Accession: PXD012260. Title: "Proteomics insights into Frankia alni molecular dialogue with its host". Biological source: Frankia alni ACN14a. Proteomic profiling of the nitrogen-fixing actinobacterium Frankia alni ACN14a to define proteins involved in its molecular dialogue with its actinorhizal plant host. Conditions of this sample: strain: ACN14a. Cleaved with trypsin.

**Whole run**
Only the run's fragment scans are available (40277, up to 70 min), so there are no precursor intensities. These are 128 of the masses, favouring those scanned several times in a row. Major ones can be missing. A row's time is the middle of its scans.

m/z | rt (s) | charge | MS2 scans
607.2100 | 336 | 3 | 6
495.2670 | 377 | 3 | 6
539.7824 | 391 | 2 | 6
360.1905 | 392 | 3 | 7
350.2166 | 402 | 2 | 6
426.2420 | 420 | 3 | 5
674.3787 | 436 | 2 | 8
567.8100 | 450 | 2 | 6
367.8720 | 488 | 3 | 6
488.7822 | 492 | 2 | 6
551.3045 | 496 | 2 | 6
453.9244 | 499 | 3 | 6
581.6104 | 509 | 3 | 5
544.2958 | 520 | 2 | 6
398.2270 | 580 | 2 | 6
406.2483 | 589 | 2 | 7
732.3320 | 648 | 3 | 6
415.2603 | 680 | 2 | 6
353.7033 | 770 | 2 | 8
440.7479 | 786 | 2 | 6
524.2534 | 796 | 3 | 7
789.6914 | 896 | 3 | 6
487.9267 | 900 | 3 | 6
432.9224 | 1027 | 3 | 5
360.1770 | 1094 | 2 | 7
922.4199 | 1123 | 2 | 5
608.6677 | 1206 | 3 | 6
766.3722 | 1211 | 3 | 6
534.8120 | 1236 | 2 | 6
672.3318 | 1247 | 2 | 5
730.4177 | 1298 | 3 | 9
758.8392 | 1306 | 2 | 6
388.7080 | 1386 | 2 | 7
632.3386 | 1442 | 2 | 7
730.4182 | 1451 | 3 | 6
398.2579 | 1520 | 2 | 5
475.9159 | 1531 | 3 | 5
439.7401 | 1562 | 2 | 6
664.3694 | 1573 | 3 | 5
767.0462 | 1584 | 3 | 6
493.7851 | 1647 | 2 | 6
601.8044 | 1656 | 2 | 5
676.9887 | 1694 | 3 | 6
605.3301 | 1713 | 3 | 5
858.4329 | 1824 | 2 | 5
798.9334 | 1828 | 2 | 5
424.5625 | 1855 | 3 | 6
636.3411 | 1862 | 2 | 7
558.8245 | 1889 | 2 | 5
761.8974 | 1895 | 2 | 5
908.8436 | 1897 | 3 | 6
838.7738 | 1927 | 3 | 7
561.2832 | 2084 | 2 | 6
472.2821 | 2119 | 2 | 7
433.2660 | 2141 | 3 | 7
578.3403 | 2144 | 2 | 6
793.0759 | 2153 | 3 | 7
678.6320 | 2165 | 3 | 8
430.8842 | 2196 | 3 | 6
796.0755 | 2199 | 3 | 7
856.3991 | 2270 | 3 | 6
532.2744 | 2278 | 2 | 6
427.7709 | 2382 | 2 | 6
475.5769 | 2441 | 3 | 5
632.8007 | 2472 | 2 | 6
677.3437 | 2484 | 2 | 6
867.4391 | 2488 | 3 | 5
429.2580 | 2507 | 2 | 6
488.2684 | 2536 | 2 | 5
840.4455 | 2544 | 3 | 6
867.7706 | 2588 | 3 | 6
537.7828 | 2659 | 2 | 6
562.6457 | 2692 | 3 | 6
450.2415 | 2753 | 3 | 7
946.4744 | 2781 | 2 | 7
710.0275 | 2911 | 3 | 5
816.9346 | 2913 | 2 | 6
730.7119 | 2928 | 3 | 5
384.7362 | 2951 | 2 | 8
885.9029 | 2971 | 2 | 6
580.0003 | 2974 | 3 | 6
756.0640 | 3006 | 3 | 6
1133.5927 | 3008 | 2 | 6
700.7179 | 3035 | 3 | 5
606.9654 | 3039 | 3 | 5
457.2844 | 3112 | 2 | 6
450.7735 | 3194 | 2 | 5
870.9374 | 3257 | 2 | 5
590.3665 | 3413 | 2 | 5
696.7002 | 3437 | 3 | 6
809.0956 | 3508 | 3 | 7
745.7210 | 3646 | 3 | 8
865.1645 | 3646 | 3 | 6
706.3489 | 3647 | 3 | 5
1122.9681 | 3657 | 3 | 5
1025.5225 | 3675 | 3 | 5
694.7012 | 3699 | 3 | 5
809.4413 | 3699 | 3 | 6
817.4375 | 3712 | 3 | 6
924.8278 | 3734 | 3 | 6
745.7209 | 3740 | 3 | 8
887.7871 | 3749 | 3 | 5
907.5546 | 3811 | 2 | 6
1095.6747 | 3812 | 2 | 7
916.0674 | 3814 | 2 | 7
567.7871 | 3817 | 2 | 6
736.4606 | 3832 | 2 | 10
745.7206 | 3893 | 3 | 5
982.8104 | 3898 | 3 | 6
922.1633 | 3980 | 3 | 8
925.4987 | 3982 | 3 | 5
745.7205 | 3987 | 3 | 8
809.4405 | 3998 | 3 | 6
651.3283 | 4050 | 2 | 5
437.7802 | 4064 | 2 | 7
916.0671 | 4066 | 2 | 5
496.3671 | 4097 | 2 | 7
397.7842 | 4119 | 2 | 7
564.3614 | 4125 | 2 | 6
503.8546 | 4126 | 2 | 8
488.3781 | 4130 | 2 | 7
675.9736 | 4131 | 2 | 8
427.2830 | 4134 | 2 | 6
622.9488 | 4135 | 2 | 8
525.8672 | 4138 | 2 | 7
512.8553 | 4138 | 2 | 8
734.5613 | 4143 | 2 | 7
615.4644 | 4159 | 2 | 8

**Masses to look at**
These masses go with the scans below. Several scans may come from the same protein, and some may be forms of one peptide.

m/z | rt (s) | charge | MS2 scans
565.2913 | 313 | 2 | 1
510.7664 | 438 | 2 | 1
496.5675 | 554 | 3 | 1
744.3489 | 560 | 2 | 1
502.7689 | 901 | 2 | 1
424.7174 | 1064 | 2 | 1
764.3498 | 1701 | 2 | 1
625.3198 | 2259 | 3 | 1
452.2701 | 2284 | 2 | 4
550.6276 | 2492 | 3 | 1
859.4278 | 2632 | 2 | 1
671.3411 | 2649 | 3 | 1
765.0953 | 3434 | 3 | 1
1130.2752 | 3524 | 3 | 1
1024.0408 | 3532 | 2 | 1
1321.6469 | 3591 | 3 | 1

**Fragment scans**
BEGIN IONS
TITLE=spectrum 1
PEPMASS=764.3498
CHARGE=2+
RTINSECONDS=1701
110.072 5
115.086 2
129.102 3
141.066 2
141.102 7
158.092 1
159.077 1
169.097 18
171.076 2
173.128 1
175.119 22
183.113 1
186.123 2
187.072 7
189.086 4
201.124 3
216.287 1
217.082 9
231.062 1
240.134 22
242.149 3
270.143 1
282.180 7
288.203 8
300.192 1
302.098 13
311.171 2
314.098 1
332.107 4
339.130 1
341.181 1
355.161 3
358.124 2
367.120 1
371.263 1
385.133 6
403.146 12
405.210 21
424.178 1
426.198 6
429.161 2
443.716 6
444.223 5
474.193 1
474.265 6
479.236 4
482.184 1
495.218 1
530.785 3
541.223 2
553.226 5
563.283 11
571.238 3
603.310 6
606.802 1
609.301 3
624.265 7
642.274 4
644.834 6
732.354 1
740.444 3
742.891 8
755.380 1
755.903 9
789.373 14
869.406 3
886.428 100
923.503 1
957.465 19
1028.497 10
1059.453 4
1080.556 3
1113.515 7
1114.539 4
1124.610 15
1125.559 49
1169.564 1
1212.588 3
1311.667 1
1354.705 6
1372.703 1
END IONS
Peak identities:
y1 +R: 175.119
y2 +L: 288.203
y4 +GE: 474.265
y5 +E: 603.310
y6 +E: 732.354
y7 +G: 789.373
y8 +P: 886.428
y8++: 443.716
y9 +A: 957.465
y9++: 479.236
y10 +A: 1028.497
y11 +P: 1125.559
y11++: 563.283
b2 +AD: 187.072
b3 +D: 302.098
b4 +T: 403.146
b6 +PA: 571.238
b7 +A: 642.274
y1-NH3: 158.092
y8-NH3: 869.406
b4-H2O: 385.133
b5-H2O: 482.184
b6-H2O: 553.226
b7-H2O: 624.265
a2: 159.077
internal PA-CO: 141.102
internal PA: 169.097
internal DT-CO: 189.086
internal DT: 217.082
internal DD: 231.062
internal PAA: 240.134
internal TPA: 270.143
internal DDT-H2O: 314.098
internal DDT: 332.107
internal TPAA: 341.181
internal APGE: 355.161
internal DDTP: 429.161
Top hit: ADDTPAAPGEEGELR
Confidence: high, 99%
Source protein: Cyclohex-1-ene-1-carboxylate:CoA ligase (FRAAL3521, Q0RJZ6)

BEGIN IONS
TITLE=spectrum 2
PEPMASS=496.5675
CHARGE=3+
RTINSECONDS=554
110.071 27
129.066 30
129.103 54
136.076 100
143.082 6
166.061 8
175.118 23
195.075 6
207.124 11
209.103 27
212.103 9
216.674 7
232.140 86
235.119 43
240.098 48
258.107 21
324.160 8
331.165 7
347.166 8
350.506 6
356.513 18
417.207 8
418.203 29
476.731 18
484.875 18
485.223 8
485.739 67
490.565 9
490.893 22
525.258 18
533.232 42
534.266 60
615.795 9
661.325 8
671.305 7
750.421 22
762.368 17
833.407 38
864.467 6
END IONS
Peak identities:
y1 +R: 175.118
y2 +G: 232.140
y3 +D: 347.166
y4 +A: 418.203
y5 +D: 533.232
y6 +K: 661.325
y6++: 331.165
y7 +T: 762.368
y8 +A: 833.407
y8++: 417.207
y9++ +H: 485.739
y10++ +P: 534.266
y10+++: 356.513
y11++ +Y: 615.795
b2 +EQ: 258.107
y9-H2O++: 476.731
y10-H2O++: 525.258
y12-NH3++: 671.305
b2-H2O: 240.098
parent-H2O+++: 490.565
parent-NH3+++: 490.893
internal PH-CO: 207.124
internal HA: 209.103
internal PH: 235.119
immonium H: 110.071
immonium Y: 136.076
Top hit: EQYPHATKDADGR
Confidence: high, 99%
Source protein: Inosine-5'-monophosphate dehydrogenase (guaB, Q0RRL5)

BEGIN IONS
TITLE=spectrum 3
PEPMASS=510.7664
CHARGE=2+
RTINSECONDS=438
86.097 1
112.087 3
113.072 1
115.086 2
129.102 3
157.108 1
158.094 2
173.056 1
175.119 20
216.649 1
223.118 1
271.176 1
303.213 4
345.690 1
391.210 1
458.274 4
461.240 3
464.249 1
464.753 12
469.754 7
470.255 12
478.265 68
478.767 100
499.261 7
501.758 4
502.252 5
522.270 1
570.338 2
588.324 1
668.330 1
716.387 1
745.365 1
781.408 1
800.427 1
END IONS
Peak identities:
y1 +R: 175.119
y4 +VM[Oxidation]T: 522.270
b4: 499.261
b6 +VM[Oxidation]: 745.365
y1-H2O: 157.108
y1-NH3: 158.094
y4-CH4SO: 458.274
y7-CH4SO: 800.427
parent-CH4SO++: 478.767
parent-H2O++: 501.758
parent-NH3++: 502.252
immonium R-NH3: 112.087
Top hit: RVQDVM[Oxidation]TR
Confidence: fairly high, 90%
Source protein: Inosine-5'-monophosphate dehydrogenase (guaB, Q0RRL5)

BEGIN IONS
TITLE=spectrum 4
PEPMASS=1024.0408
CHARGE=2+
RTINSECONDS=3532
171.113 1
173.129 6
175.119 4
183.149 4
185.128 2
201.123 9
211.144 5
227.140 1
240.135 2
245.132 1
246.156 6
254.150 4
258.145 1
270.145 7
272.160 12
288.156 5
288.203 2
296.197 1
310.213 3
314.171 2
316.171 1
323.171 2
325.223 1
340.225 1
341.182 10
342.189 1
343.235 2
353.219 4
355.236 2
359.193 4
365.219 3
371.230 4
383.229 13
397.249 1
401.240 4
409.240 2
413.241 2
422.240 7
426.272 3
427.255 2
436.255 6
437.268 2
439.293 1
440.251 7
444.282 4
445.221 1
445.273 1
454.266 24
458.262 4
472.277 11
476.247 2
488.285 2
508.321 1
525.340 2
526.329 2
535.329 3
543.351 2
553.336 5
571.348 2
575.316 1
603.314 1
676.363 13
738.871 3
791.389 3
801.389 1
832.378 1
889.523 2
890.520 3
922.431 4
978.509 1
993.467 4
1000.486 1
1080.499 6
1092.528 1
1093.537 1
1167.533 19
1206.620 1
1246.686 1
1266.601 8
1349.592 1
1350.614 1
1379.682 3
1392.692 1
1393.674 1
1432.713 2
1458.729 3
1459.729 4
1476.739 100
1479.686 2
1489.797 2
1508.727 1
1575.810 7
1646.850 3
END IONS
Peak identities:
y1 +R: 175.119
y2 +A: 246.156
y4 +TE: 476.247
y5 +V: 575.316
y6 +T: 676.363
y7 +D: 791.389
y8 +M: 922.431
y9 +A: 993.467
y10 +S: 1080.499
y11 +S: 1167.533
y12 +V: 1266.601
y13 +L: 1379.682
y14 +P: 1476.739
y14++: 738.871
y15 +V: 1575.810
y16 +A: 1646.850
b2 +SI: 201.123
b3 +S: 288.156
b4 +L: 401.240
b5 +A: 472.277
b6 +V: 571.348
y14-H2O: 1458.729
b3-H2O: 270.145
b4-H2O: 383.229
b5-H2O: 454.266
b6-H2O: 553.336
a2: 173.129
a5: 444.282
a6: 543.351
internal AV: 171.113
internal PL-CO: 183.149
internal LA: 185.128
internal PL: 211.144
internal SLA-H2O: 254.150
internal SLA: 272.160
internal VPL: 310.213
internal SLAV: 371.230
y14-H2O isotope: 1459.729
Top hit: SISLAVPLVSSAMDTVTEAR
Confidence: high, 99%
Source protein: Inosine-5'-monophosphate dehydrogenase (guaB, Q0RRL5)

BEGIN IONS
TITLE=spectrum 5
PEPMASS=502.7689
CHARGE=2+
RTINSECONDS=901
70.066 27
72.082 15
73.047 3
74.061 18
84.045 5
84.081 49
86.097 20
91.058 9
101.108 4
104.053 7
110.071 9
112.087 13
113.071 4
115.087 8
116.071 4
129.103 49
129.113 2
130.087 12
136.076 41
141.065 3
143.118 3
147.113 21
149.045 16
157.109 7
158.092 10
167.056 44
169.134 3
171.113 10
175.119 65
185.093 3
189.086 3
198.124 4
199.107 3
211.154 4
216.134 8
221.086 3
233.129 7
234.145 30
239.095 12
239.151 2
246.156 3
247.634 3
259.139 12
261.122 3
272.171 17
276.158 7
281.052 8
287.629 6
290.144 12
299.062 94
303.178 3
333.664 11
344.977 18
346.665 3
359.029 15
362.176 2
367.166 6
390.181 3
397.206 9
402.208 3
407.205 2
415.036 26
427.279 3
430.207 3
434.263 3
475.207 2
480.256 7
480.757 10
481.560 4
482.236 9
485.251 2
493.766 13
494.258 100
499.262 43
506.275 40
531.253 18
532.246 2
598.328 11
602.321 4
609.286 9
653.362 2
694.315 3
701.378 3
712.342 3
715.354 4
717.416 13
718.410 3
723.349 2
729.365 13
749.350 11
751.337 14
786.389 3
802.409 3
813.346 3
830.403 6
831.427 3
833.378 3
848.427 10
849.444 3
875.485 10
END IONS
Relative to scan 3, the neutral mass is about 16.00 Da lighter. The peaks in common include that scan's b4 and y1. Moved by the same mass: scan 3's b6 to 729.365, y4 to 506.275.
Peak identities:
y1 +R: 175.119
y3 +MT: 407.205
y4 +V: 506.275
y6 +QD: 749.350
y7 +V: 848.427
b4: 499.262
b5 +V: 598.328
b6 +M: 729.365
b7 +T: 830.403
y1-H2O: 157.109
y1-NH3: 158.092
y2-NH3: 259.139
y3-NH3: 390.181
b2-NH3: 239.151
b4-NH3: 482.236
b6-NH3: 712.342
a1: 129.113
parent-H2O++: 493.766
parent-NH3++: 494.258
immonium V: 72.082
immonium T: 74.061
immonium Q-NH3: 84.045
immonium M: 104.053
immonium R-NH3: 112.087
Top hit: RVQDVMTR
Confidence: high, 99%
Source protein: Inosine-5'-monophosphate dehydrogenase (guaB, Q0RRL5)
Likely also present: TSRGEYGM[Oxidation]DPYSK/3 at m/z 502.89, with y1 147.113, b2 189.086, y2 234.145, y3 397.206, b4 402.208, b5 531.253, y5 609.286, b6 694.315, b7 751.337, y7 813.346

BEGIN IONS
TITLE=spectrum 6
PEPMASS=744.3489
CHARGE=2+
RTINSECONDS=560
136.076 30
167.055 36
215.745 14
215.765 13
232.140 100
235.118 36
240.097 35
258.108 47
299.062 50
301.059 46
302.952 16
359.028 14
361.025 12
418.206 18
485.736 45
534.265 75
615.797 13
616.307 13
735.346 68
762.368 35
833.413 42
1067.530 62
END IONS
Same neutral mass as scan 2, at another charge and at about the same time. Recurring here: that scan's b2, y2, y4, y7, y8, y9++, y10++ and y11++.
Peak identities:
y2 +GR: 232.140
y4 +AD: 418.206
y7 +TKD: 762.368
y8 +A: 833.413
y9++ +H: 485.736
y10 +P: 1067.530
y10++: 534.265
y11++ +Y: 615.797
b2 +EQ: 258.108
b2-H2O: 240.097
parent-H2O++: 735.346
internal PH: 235.118
immonium Y: 136.076
Top hit: EQYPHATKDADGR
Confidence: high, 99%
Source protein: Inosine-5'-monophosphate dehydrogenase (guaB, Q0RRL5)

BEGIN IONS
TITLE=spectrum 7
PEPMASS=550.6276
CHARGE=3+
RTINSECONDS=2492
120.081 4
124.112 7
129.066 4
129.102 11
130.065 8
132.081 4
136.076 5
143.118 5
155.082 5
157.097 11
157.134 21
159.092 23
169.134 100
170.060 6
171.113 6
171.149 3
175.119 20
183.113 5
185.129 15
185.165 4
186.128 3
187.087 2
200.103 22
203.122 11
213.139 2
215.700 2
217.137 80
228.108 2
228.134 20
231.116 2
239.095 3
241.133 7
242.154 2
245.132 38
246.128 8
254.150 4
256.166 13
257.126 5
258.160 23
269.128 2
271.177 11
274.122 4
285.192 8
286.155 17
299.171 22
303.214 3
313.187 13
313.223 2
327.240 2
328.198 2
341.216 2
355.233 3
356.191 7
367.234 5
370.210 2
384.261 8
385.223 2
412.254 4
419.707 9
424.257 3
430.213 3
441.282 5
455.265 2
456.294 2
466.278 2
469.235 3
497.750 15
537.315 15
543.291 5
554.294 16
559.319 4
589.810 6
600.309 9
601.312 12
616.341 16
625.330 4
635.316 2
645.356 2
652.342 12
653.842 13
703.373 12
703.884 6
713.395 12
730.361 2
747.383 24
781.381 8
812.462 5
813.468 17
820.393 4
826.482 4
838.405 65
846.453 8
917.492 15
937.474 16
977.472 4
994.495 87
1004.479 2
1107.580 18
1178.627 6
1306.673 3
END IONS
Peak identities:
y1 +R: 175.119
y2 +K: 303.214
y3 +Y: 466.278
y4 +A: 537.315
y5 +D: 652.342
y6 +E: 781.381
y7 +G: 838.405
y7++: 419.707
y8 +V: 937.474
y8++: 469.235
y9 +G: 994.495
y9++: 497.750
y10 +I: 1107.580
y10++: 554.294
y11 +A: 1178.627
y11++: 589.810
y12++ +A: 625.330
y13 +G: 1306.673
y13++: 653.842
y14++ +V: 703.373
b2 +LM: 245.132
b6: 543.291
b8 +IG: 713.395
b9 +V: 812.462
y5-NH3: 635.316
y7-H2O: 820.393
y9-NH3: 977.472
a2: 217.137
internal GA: 129.066
internal VG-CO: 129.102
internal IG-CO: 143.118
internal VG: 157.097
internal AI-CO: 157.134
internal IG: 171.113
internal AI: 185.129
internal GAA: 200.103
internal MV-CO: 203.122
internal VGA: 228.134
internal MV: 231.116
internal AAI: 256.166
internal VGAA: 299.171
internal GAAI: 313.187
internal AIGV: 341.216
immonium Y: 136.076
Top hit: LMVGAAIGVGEDAYKR
Confidence: high, 99%
Source protein: Inosine-5'-monophosphate dehydrogenase (guaB, Q0RRL5)

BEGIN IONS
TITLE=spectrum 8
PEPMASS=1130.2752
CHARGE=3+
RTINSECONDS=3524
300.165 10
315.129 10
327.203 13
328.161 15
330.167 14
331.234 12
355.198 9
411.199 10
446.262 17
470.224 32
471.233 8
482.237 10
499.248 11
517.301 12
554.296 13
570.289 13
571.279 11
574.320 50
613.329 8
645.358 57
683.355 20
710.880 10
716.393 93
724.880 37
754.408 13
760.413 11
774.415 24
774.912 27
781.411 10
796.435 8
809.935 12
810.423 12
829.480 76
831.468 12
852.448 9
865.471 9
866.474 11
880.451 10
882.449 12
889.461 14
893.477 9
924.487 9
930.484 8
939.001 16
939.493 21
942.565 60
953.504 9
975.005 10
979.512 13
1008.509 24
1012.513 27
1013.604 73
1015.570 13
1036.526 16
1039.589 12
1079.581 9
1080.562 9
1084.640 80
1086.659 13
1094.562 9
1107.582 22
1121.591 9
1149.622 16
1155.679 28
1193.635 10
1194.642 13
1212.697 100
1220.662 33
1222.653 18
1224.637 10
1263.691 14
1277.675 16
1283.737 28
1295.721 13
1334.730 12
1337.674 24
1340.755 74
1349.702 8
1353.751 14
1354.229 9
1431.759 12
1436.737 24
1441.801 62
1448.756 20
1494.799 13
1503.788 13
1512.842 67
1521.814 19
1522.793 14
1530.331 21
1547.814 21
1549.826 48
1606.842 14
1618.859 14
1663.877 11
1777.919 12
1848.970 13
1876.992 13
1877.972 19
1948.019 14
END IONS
Peak identities:
y3 +AIK: 331.234
y4 +D: 446.262
y5 +A: 517.301
y6 +G: 574.320
y7 +A: 645.358
y8 +A: 716.393
y9 +I: 829.480
y10 +L: 942.565
y11 +A: 1013.604
y12 +A: 1084.640
y13 +A: 1155.679
y14 +G: 1212.697
y15 +A: 1283.737
y16 +G: 1340.755
y17 +T: 1441.801
y18 +A: 1512.842
y29++: 1295.721
y34++: 1530.331
b3 +TDI: 330.167
b10: 1012.513
b12 +PL: 1222.653
b13 +D: 1337.674
b14 +V: 1436.737
b15 +I: 1549.826
b16 +G: 1606.842
b17 +G: 1663.877
b18 +N: 1777.919
b18++: 889.461
b19 +V: 1876.992
b19++: 939.001
b20 +A: 1948.019
y34-NH3++: 1521.814
b18-H2O++: 880.451
b19-NH3++: 930.484
b23-NH3++: 1080.562
internal AGAD: 315.129
internal VIGG: 327.203
internal GGNV: 328.161
internal PTGV: 355.198
internal PTGVD: 470.224
Top hit: TDIPTGVDGRPLDVIGGNVATGAGAAALIAAGADAIK
Confidence: high, 99%
Source protein: Inosine-5'-monophosphate dehydrogenase (guaB, Q0RRL5)

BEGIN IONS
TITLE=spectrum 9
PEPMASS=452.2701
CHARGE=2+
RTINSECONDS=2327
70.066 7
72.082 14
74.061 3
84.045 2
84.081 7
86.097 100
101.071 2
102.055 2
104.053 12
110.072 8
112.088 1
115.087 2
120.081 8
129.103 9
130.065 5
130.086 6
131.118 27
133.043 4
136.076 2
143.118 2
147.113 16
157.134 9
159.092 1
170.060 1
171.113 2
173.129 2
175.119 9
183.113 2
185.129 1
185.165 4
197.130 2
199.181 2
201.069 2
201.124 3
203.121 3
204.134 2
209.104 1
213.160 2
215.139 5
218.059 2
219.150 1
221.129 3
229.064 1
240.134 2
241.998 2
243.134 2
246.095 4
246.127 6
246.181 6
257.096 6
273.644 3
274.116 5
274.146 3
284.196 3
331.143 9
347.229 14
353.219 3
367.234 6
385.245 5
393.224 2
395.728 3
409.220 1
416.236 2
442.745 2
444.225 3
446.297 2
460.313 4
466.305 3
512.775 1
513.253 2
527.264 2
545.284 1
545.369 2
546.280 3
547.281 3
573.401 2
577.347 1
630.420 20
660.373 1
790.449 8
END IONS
Peak identities:
y1 +K: 147.113
y2 +V: 246.181
y3 +T: 347.229
y4 +I: 460.313
y5 +L: 573.401
y6 +G: 630.420
y7 +C[Carbamidomethyl]: 790.449
y7++: 395.728
b3 +LC[Carbamidomethyl]G: 331.143
b4 +L: 444.225
y1-H2O: 129.103
y1-NH3: 130.086
a2: 246.127
internal GL-CO: 143.118
internal GL: 171.113
internal TV-CO: 173.129
internal TV-H2O: 183.113
internal IT-H2O: 197.130
internal TV: 201.124
internal IT: 215.139
internal C[Carbamidomethyl]G: 218.059
internal GLI: 284.196
internal GLIT: 385.245
immonium V: 72.082
immonium T: 74.061
immonium K-NH3: 84.081
immonium L/I: 86.097
immonium C(cam): 133.043
Top hit: LC[Carbamidomethyl]GLITVK
Confidence: high, 99%
Source protein: Inosine-5'-monophosphate dehydrogenase (guaB, Q0RRL5)

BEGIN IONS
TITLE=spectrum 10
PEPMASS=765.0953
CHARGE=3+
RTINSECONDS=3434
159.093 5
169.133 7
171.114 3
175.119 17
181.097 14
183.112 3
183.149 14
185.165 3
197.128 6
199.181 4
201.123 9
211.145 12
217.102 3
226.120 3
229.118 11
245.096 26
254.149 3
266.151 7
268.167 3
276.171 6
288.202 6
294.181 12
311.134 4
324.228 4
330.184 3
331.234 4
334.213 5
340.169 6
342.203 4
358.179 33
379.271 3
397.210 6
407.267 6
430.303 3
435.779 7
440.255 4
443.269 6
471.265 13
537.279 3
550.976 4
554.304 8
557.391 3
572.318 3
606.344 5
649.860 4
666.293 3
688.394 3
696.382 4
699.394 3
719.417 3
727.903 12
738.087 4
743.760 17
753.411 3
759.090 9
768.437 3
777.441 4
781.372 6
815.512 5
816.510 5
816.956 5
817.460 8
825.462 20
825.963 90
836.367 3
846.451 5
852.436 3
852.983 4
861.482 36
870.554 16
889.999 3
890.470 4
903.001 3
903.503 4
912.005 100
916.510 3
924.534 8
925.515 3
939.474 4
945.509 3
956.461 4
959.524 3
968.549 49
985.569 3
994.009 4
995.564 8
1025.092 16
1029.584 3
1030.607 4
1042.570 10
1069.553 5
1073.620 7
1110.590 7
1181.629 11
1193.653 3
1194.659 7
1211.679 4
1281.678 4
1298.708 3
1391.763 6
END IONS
Peak identities:
y1 +R: 175.119
y4 +LLR: 557.391
y7 +ALE: 870.554
y7++: 435.779
y8 +D: 985.569
y10 +PE: 1211.679
y10++: 606.344
y11 +S: 1298.708
y11++: 649.860
y12++ +V: 699.394
y13++ +G: 727.903
y14++ +V: 777.441
y15++ +P: 825.963
y16++ +A: 861.482
y17++ +T: 912.005
y18++ +I: 968.549
y19++ +L: 1025.092
y20++ +P: 1073.620
b2 +M[Oxidation]P: 245.096
b3 +L: 358.179
b4 +I: 471.265
b5 +T: 572.318
b10: 995.564
y10-H2O: 1193.653
y10-NH3: 1194.659
y11-NH3: 1281.678
y14-H2O++: 768.437
y15-H2O++: 816.956
y15-NH3++: 817.460
y17-H2O++: 903.001
y17-NH3++: 903.503
b2-CH4SO: 181.097
b3-CH4SO: 294.181
b3-H2O: 340.169
b4-CH4SO: 407.267
b5-H2O: 554.304
a2: 217.102
a3: 330.184
a4: 443.269
parent-CH4SO+++: 743.760
parent-H2O+++: 759.090
internal PV-CO: 169.133
internal PL-CO: 183.149
internal PV: 197.128
internal PL: 211.145
internal PVG: 254.149
internal APV: 268.167
internal PLI: 324.228
internal PVGVS: 440.255
Top hit: M[Oxidation]PLITAPVGVSPEDALELLRR
Confidence: fairly high, 90%
Source protein: Inosine-5'-monophosphate dehydrogenase (guaB, Q0RRL5)

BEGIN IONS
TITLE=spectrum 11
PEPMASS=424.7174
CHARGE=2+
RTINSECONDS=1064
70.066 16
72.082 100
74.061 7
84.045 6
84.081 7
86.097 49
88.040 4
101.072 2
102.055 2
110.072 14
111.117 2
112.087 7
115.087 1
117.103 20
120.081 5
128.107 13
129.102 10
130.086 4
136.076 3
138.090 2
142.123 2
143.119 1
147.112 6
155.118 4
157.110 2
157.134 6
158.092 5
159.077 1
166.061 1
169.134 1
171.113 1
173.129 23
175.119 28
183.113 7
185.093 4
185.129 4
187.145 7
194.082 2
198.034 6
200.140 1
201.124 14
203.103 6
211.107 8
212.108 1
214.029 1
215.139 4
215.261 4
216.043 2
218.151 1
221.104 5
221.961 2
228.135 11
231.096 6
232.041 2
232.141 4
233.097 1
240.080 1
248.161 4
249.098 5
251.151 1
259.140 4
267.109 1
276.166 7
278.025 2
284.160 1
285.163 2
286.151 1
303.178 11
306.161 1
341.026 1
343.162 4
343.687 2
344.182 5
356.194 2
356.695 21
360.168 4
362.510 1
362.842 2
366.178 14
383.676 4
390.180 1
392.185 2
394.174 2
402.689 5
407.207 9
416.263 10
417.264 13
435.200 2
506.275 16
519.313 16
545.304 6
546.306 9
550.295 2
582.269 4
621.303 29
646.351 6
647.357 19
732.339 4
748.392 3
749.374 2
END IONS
Compared with scan 5, this peptide measures about 156.10 Da lighter. Shared peaks include that scan's y1, y3 and y4. Moved by the same mass: scan 5's b4 to 343.162 (b3 here).
Peak identities:
y1 +R: 175.119
y2 +T: 276.166
y3 +M: 407.207
y4 +V: 506.275
y5 +D: 621.303
b2 +VQ: 228.135
b3 +D: 343.162
y1-H2O: 157.110
y1-NH3: 158.092
y2-NH3: 259.140
y3-NH3: 390.180
y6-NH3: 732.339
y6-H2O++: 366.178
b2-NH3: 211.107
a2: 200.140
immonium V: 72.082
immonium T: 74.061
immonium Q-NH3: 84.045
immonium D: 88.040
immonium Q: 101.072
immonium R-NH3: 112.087
Top hit: VQDVMTR
Confidence: high, 99%
Source protein: Inosine-5'-monophosphate dehydrogenase (guaB, Q0RRL5)
Likely also present: VTTEIAGR/2 at m/z 423.74, with b2 201.124, y2 232.141, y3 303.178, y4 416.263, y5 545.304, y6 646.351

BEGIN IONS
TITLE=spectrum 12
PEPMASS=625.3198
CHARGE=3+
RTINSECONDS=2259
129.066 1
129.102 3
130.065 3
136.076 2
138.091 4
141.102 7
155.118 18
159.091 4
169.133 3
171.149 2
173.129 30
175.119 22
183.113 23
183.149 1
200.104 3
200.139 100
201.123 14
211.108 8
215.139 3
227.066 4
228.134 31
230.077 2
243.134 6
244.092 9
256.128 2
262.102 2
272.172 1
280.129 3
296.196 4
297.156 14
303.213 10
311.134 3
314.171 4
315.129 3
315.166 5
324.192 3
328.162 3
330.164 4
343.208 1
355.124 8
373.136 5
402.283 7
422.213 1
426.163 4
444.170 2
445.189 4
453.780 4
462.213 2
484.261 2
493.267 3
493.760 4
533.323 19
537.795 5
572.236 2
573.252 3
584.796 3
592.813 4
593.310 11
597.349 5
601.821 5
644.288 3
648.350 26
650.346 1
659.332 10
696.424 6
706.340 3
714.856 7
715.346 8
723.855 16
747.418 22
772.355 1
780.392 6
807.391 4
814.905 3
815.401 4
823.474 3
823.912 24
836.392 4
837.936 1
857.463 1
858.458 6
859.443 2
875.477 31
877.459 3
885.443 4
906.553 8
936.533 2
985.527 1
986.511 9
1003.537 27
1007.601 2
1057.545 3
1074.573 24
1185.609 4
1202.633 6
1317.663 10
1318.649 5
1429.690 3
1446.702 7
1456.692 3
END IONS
Peak identities:
y1 +R: 175.119
y2 +K: 303.213
y3 +V: 402.283
y4 +M: 533.323
y5 +D: 648.350
y6 +V: 747.418
y7 +Q: 875.477
y8 +Q: 1003.537
y9 +A: 1074.573
y9++: 537.795
y10 +Q: 1202.633
y10++: 601.821
y11 +D: 1317.663
y11++: 659.332
y12 +E: 1446.702
y12++: 723.855
y13++ +I: 780.392
y14++ +S: 823.912
b2 +NL: 228.134
b3 +S: 315.166
y7-H2O: 857.463
y7-NH3: 858.458
y8-H2O: 985.527
y8-NH3: 986.511
y8-H2O++: 493.267
y8-NH3++: 493.760
y9-NH3: 1057.545
y10-NH3: 1185.609
y10-H2O++: 592.813
y10-NH3++: 593.310
y12-H2O++: 714.856
y12-NH3++: 715.346
y14-H2O++: 814.905
y14-NH3++: 815.401
b2-NH3: 211.108
b3-H2O: 297.156
a2: 200.139
internal LS-CO: 173.129
internal LS-H2O: 183.113
internal QA: 200.104
internal LS: 201.123
internal IE-CO: 215.139
internal IE: 243.134
internal DQ: 244.092
internal DQA: 315.129
internal QAQ: 328.162
internal SIE: 330.164
internal EDQ-H2O: 355.124
internal EDQ: 373.136
internal EDQA: 444.170
Top hit: NLSIEDQAQQVDMVKR
Confidence: high, 99%
Source protein: Inosine-5'-monophosphate dehydrogenase (guaB, Q0RRL5)

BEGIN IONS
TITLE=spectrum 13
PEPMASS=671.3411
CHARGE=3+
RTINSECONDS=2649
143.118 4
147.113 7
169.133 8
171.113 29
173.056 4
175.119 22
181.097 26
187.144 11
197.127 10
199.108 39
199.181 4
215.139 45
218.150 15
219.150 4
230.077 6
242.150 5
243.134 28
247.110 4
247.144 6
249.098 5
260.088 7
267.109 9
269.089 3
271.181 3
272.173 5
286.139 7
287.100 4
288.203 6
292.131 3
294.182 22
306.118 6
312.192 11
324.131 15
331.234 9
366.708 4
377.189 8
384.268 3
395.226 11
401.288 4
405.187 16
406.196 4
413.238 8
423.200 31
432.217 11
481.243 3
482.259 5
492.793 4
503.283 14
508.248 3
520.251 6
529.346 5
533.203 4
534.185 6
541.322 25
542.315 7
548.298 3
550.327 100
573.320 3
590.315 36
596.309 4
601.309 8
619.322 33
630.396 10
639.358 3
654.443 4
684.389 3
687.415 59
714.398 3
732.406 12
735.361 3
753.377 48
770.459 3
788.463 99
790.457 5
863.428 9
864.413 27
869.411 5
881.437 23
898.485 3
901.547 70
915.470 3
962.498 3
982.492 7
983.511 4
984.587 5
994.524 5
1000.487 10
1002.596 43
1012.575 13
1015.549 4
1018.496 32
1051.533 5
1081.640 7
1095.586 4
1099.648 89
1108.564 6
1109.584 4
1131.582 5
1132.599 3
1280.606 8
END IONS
Peak identities:
y1 +K: 147.113
y2 +A: 218.150
y3 +I: 331.234
y5 +GD: 503.283
y6 +S: 590.315
y7 +Y: 753.377
y7++: 377.189
y8 +Q: 881.437
y9 +L: 994.524
y10 +G: 1051.533
y11 +G: 1108.564
y13 +GD: 1280.606
b2 +EH: 267.109
b3 +G: 324.131
b4 +V: 423.200
b5 +P: 520.251
b6 +V: 619.322
b7 +I: 732.406
b7++: 366.708
b10++ +GDG: 481.243
b11 +G: 1018.496
b12 +L: 1131.582
y7-H2O: 735.361
y8-H2O: 863.428
y8-NH3: 864.413
y8-H2O++: 432.217
b2-H2O: 249.098
b3-H2O: 306.118
b4-H2O: 405.187
b6-H2O: 601.309
b7-H2O: 714.398
b11-H2O: 1000.487
internal GDG: 230.077
internal SGD: 260.088
internal IGD: 286.139
internal GDGG: 287.100
internal PVIGD: 482.259
Top hit: EHGVPVIGDGGLQYSGDIAK
Confidence: high, 99%
Source protein: Inosine-5'-monophosphate dehydrogenase (guaB, Q0RRL5)

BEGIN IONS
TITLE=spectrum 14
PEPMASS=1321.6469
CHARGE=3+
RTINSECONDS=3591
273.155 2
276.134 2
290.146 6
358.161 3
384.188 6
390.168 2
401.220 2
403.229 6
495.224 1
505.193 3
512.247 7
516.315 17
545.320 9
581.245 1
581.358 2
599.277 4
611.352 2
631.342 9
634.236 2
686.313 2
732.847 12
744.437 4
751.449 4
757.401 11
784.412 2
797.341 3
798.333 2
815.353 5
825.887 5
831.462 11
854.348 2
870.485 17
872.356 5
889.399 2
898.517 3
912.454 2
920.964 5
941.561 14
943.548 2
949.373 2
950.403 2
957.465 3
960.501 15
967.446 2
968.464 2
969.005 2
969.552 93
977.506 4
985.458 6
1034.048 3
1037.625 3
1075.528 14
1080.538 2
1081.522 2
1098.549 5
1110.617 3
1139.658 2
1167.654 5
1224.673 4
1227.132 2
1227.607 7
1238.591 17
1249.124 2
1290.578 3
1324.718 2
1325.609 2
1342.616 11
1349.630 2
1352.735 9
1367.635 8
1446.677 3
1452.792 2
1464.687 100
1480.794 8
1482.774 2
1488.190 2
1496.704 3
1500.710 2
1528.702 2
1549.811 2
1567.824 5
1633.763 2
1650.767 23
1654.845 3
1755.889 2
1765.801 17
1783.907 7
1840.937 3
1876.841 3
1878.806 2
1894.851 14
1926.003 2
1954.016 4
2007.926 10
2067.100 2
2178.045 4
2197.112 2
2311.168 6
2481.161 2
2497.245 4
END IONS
Peak identities: none
Top hit: no reliable match

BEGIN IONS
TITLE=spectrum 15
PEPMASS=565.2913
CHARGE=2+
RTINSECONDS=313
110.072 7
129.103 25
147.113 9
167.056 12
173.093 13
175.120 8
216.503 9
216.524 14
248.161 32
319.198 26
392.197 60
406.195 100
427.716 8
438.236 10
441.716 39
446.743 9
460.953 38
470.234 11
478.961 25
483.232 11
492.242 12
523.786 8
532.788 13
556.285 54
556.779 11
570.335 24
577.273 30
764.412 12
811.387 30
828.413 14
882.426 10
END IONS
Peak identities:
y1 +K: 147.113
y2 +T: 248.161
y3 +A: 319.198
b4: 577.273
b6 +PH: 811.387
b6++: 406.195
b7 +A: 882.426
b7++: 441.716
b8++ +T: 492.242
y1-H2O: 129.103
b8-H2O++: 483.232
parent-H2O++: 556.285
parent-NH3++: 556.779
internal AT: 173.093
immonium H: 110.072
Top hit: REQYPHATK
Confidence: high, 98%
Source protein: Inosine-5'-monophosphate dehydrogenase (guaB, Q0RRL5)

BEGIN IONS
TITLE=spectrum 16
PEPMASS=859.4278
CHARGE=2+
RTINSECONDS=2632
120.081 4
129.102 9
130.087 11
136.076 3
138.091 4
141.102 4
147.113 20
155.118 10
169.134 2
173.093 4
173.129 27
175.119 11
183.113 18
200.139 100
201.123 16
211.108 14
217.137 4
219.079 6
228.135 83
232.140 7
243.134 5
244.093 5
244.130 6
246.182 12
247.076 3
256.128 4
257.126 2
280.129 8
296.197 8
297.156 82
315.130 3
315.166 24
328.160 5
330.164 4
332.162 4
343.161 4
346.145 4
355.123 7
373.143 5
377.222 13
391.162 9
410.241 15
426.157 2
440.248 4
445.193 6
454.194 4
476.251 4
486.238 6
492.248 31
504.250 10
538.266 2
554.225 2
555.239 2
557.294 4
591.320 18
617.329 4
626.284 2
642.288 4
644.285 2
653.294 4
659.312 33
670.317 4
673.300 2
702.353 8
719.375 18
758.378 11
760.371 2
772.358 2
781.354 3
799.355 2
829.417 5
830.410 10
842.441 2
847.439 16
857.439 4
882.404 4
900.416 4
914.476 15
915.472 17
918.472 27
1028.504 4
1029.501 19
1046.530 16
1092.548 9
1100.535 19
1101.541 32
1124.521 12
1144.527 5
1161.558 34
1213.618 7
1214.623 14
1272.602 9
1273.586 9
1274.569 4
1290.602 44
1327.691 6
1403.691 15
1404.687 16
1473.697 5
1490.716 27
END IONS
Against scan 12, this peptide measures about 156.10 Da lighter. Recurring here: that scan's b2 and b3. Moved by the same mass: scan 12's y2 to 147.113 (y1 here), y3 to 246.182 (y2 here), y4 to 377.222 (y3 here), y5 to 492.248 (y4 here), y6 to 591.320 (y5 here).
Peak identities:
y1 +K: 147.113
y2 +V: 246.182
y3 +M: 377.222
y4 +D: 492.248
y5 +V: 591.320
y6 +Q: 719.375
y7 +Q: 847.439
y8 +A: 918.472
y9 +Q: 1046.530
y10 +D: 1161.558
y11 +E: 1290.602
y12 +I: 1403.691
y12++: 702.353
y13 +S: 1490.716
b2 +NL: 228.135
b3 +S: 315.166
b5 +IE: 557.294
y1-H2O: 129.102
y1-NH3: 130.087
y7-H2O: 829.417
y7-NH3: 830.410
y9-NH3: 1029.501
y10-NH3: 1144.527
y11-H2O: 1272.602
y11-NH3: 1273.586
y13-NH3: 1473.697
b2-NH3: 211.108
b3-H2O: 297.156
b4-H2O: 410.241
a2: 200.139
internal LS-CO: 173.129
internal LS-H2O: 183.113
internal LS: 201.123
internal DM-CO: 219.079
internal IE: 243.134
internal DQ: 244.093
internal DM: 247.076
internal QQ: 257.126
internal DQA: 315.130
internal QAQ: 328.160
internal SIE: 330.164
internal QVD: 343.161
internal VDM: 346.145
internal SIED: 445.193
y12 isotope: 1404.687
Top hit: NLSIEDQAQQVDMVK
Confidence: high, 99%
Source protein: Inosine-5'-monophosphate dehydrogenase (guaB, Q0RRL5)
Likely also present: TAAM[Oxidation]LIADGVVPSNEGR/2 at m/z 858.93, with b2 173.093, y1 175.119, y2 232.140, b3 244.130, b5 504.250, b6 617.329, y6 659.312, y7 758.378, y9 914.476, y11 1100.535, y12 1213.618

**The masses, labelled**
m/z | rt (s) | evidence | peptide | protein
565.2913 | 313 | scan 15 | REQYPHATK | guaB
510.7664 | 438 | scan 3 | RVQDVM[Oxidation]TR | guaB
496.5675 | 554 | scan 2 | EQYPHATKDADGR | guaB
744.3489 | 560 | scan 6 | EQYPHATKDADGR | guaB
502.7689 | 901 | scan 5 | RVQDVMTR | guaB
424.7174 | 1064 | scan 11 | VQDVMTR | guaB
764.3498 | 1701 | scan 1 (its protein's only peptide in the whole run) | ADDTPAAPGEEGELR | Cyclohex-1-ene-1-carboxylate:CoA ligase (Q0RJZ6) (rests on one peptide)
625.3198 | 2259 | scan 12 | NLSIEDQAQQVDMVKR | guaB
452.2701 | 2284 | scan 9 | LC[Carbamidomethyl]GLITVK | guaB
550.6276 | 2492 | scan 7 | LMVGAAIGVGEDAYKR | guaB
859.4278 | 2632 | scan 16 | NLSIEDQAQQVDMVK | guaB
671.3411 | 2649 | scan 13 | EHGVPVIGDGGLQYSGDIAK | guaB
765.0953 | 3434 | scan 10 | M[Oxidation]PLITAPVGVSPEDALELLRR | guaB
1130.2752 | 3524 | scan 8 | TDIPTGVDGRPLDVIGGNVATGAGAAALIAAGADAIK | guaB
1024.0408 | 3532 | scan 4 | SISLAVPLVSSAMDTVTEAR | guaB
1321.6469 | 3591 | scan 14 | not assigned | -

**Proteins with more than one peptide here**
- Scans 2, 3, 4, 5, 6, 7, 8, 9, 10, 11, 12, 13, 15 and 16: 12 peptides of Inosine-5'-monophosphate dehydrogenase (guaB, Q0RRL5). These scans cover residues 47-66, 83-98, 158-186, 201-208, 213-242, 275-311 and 345-364 of its 510 residues.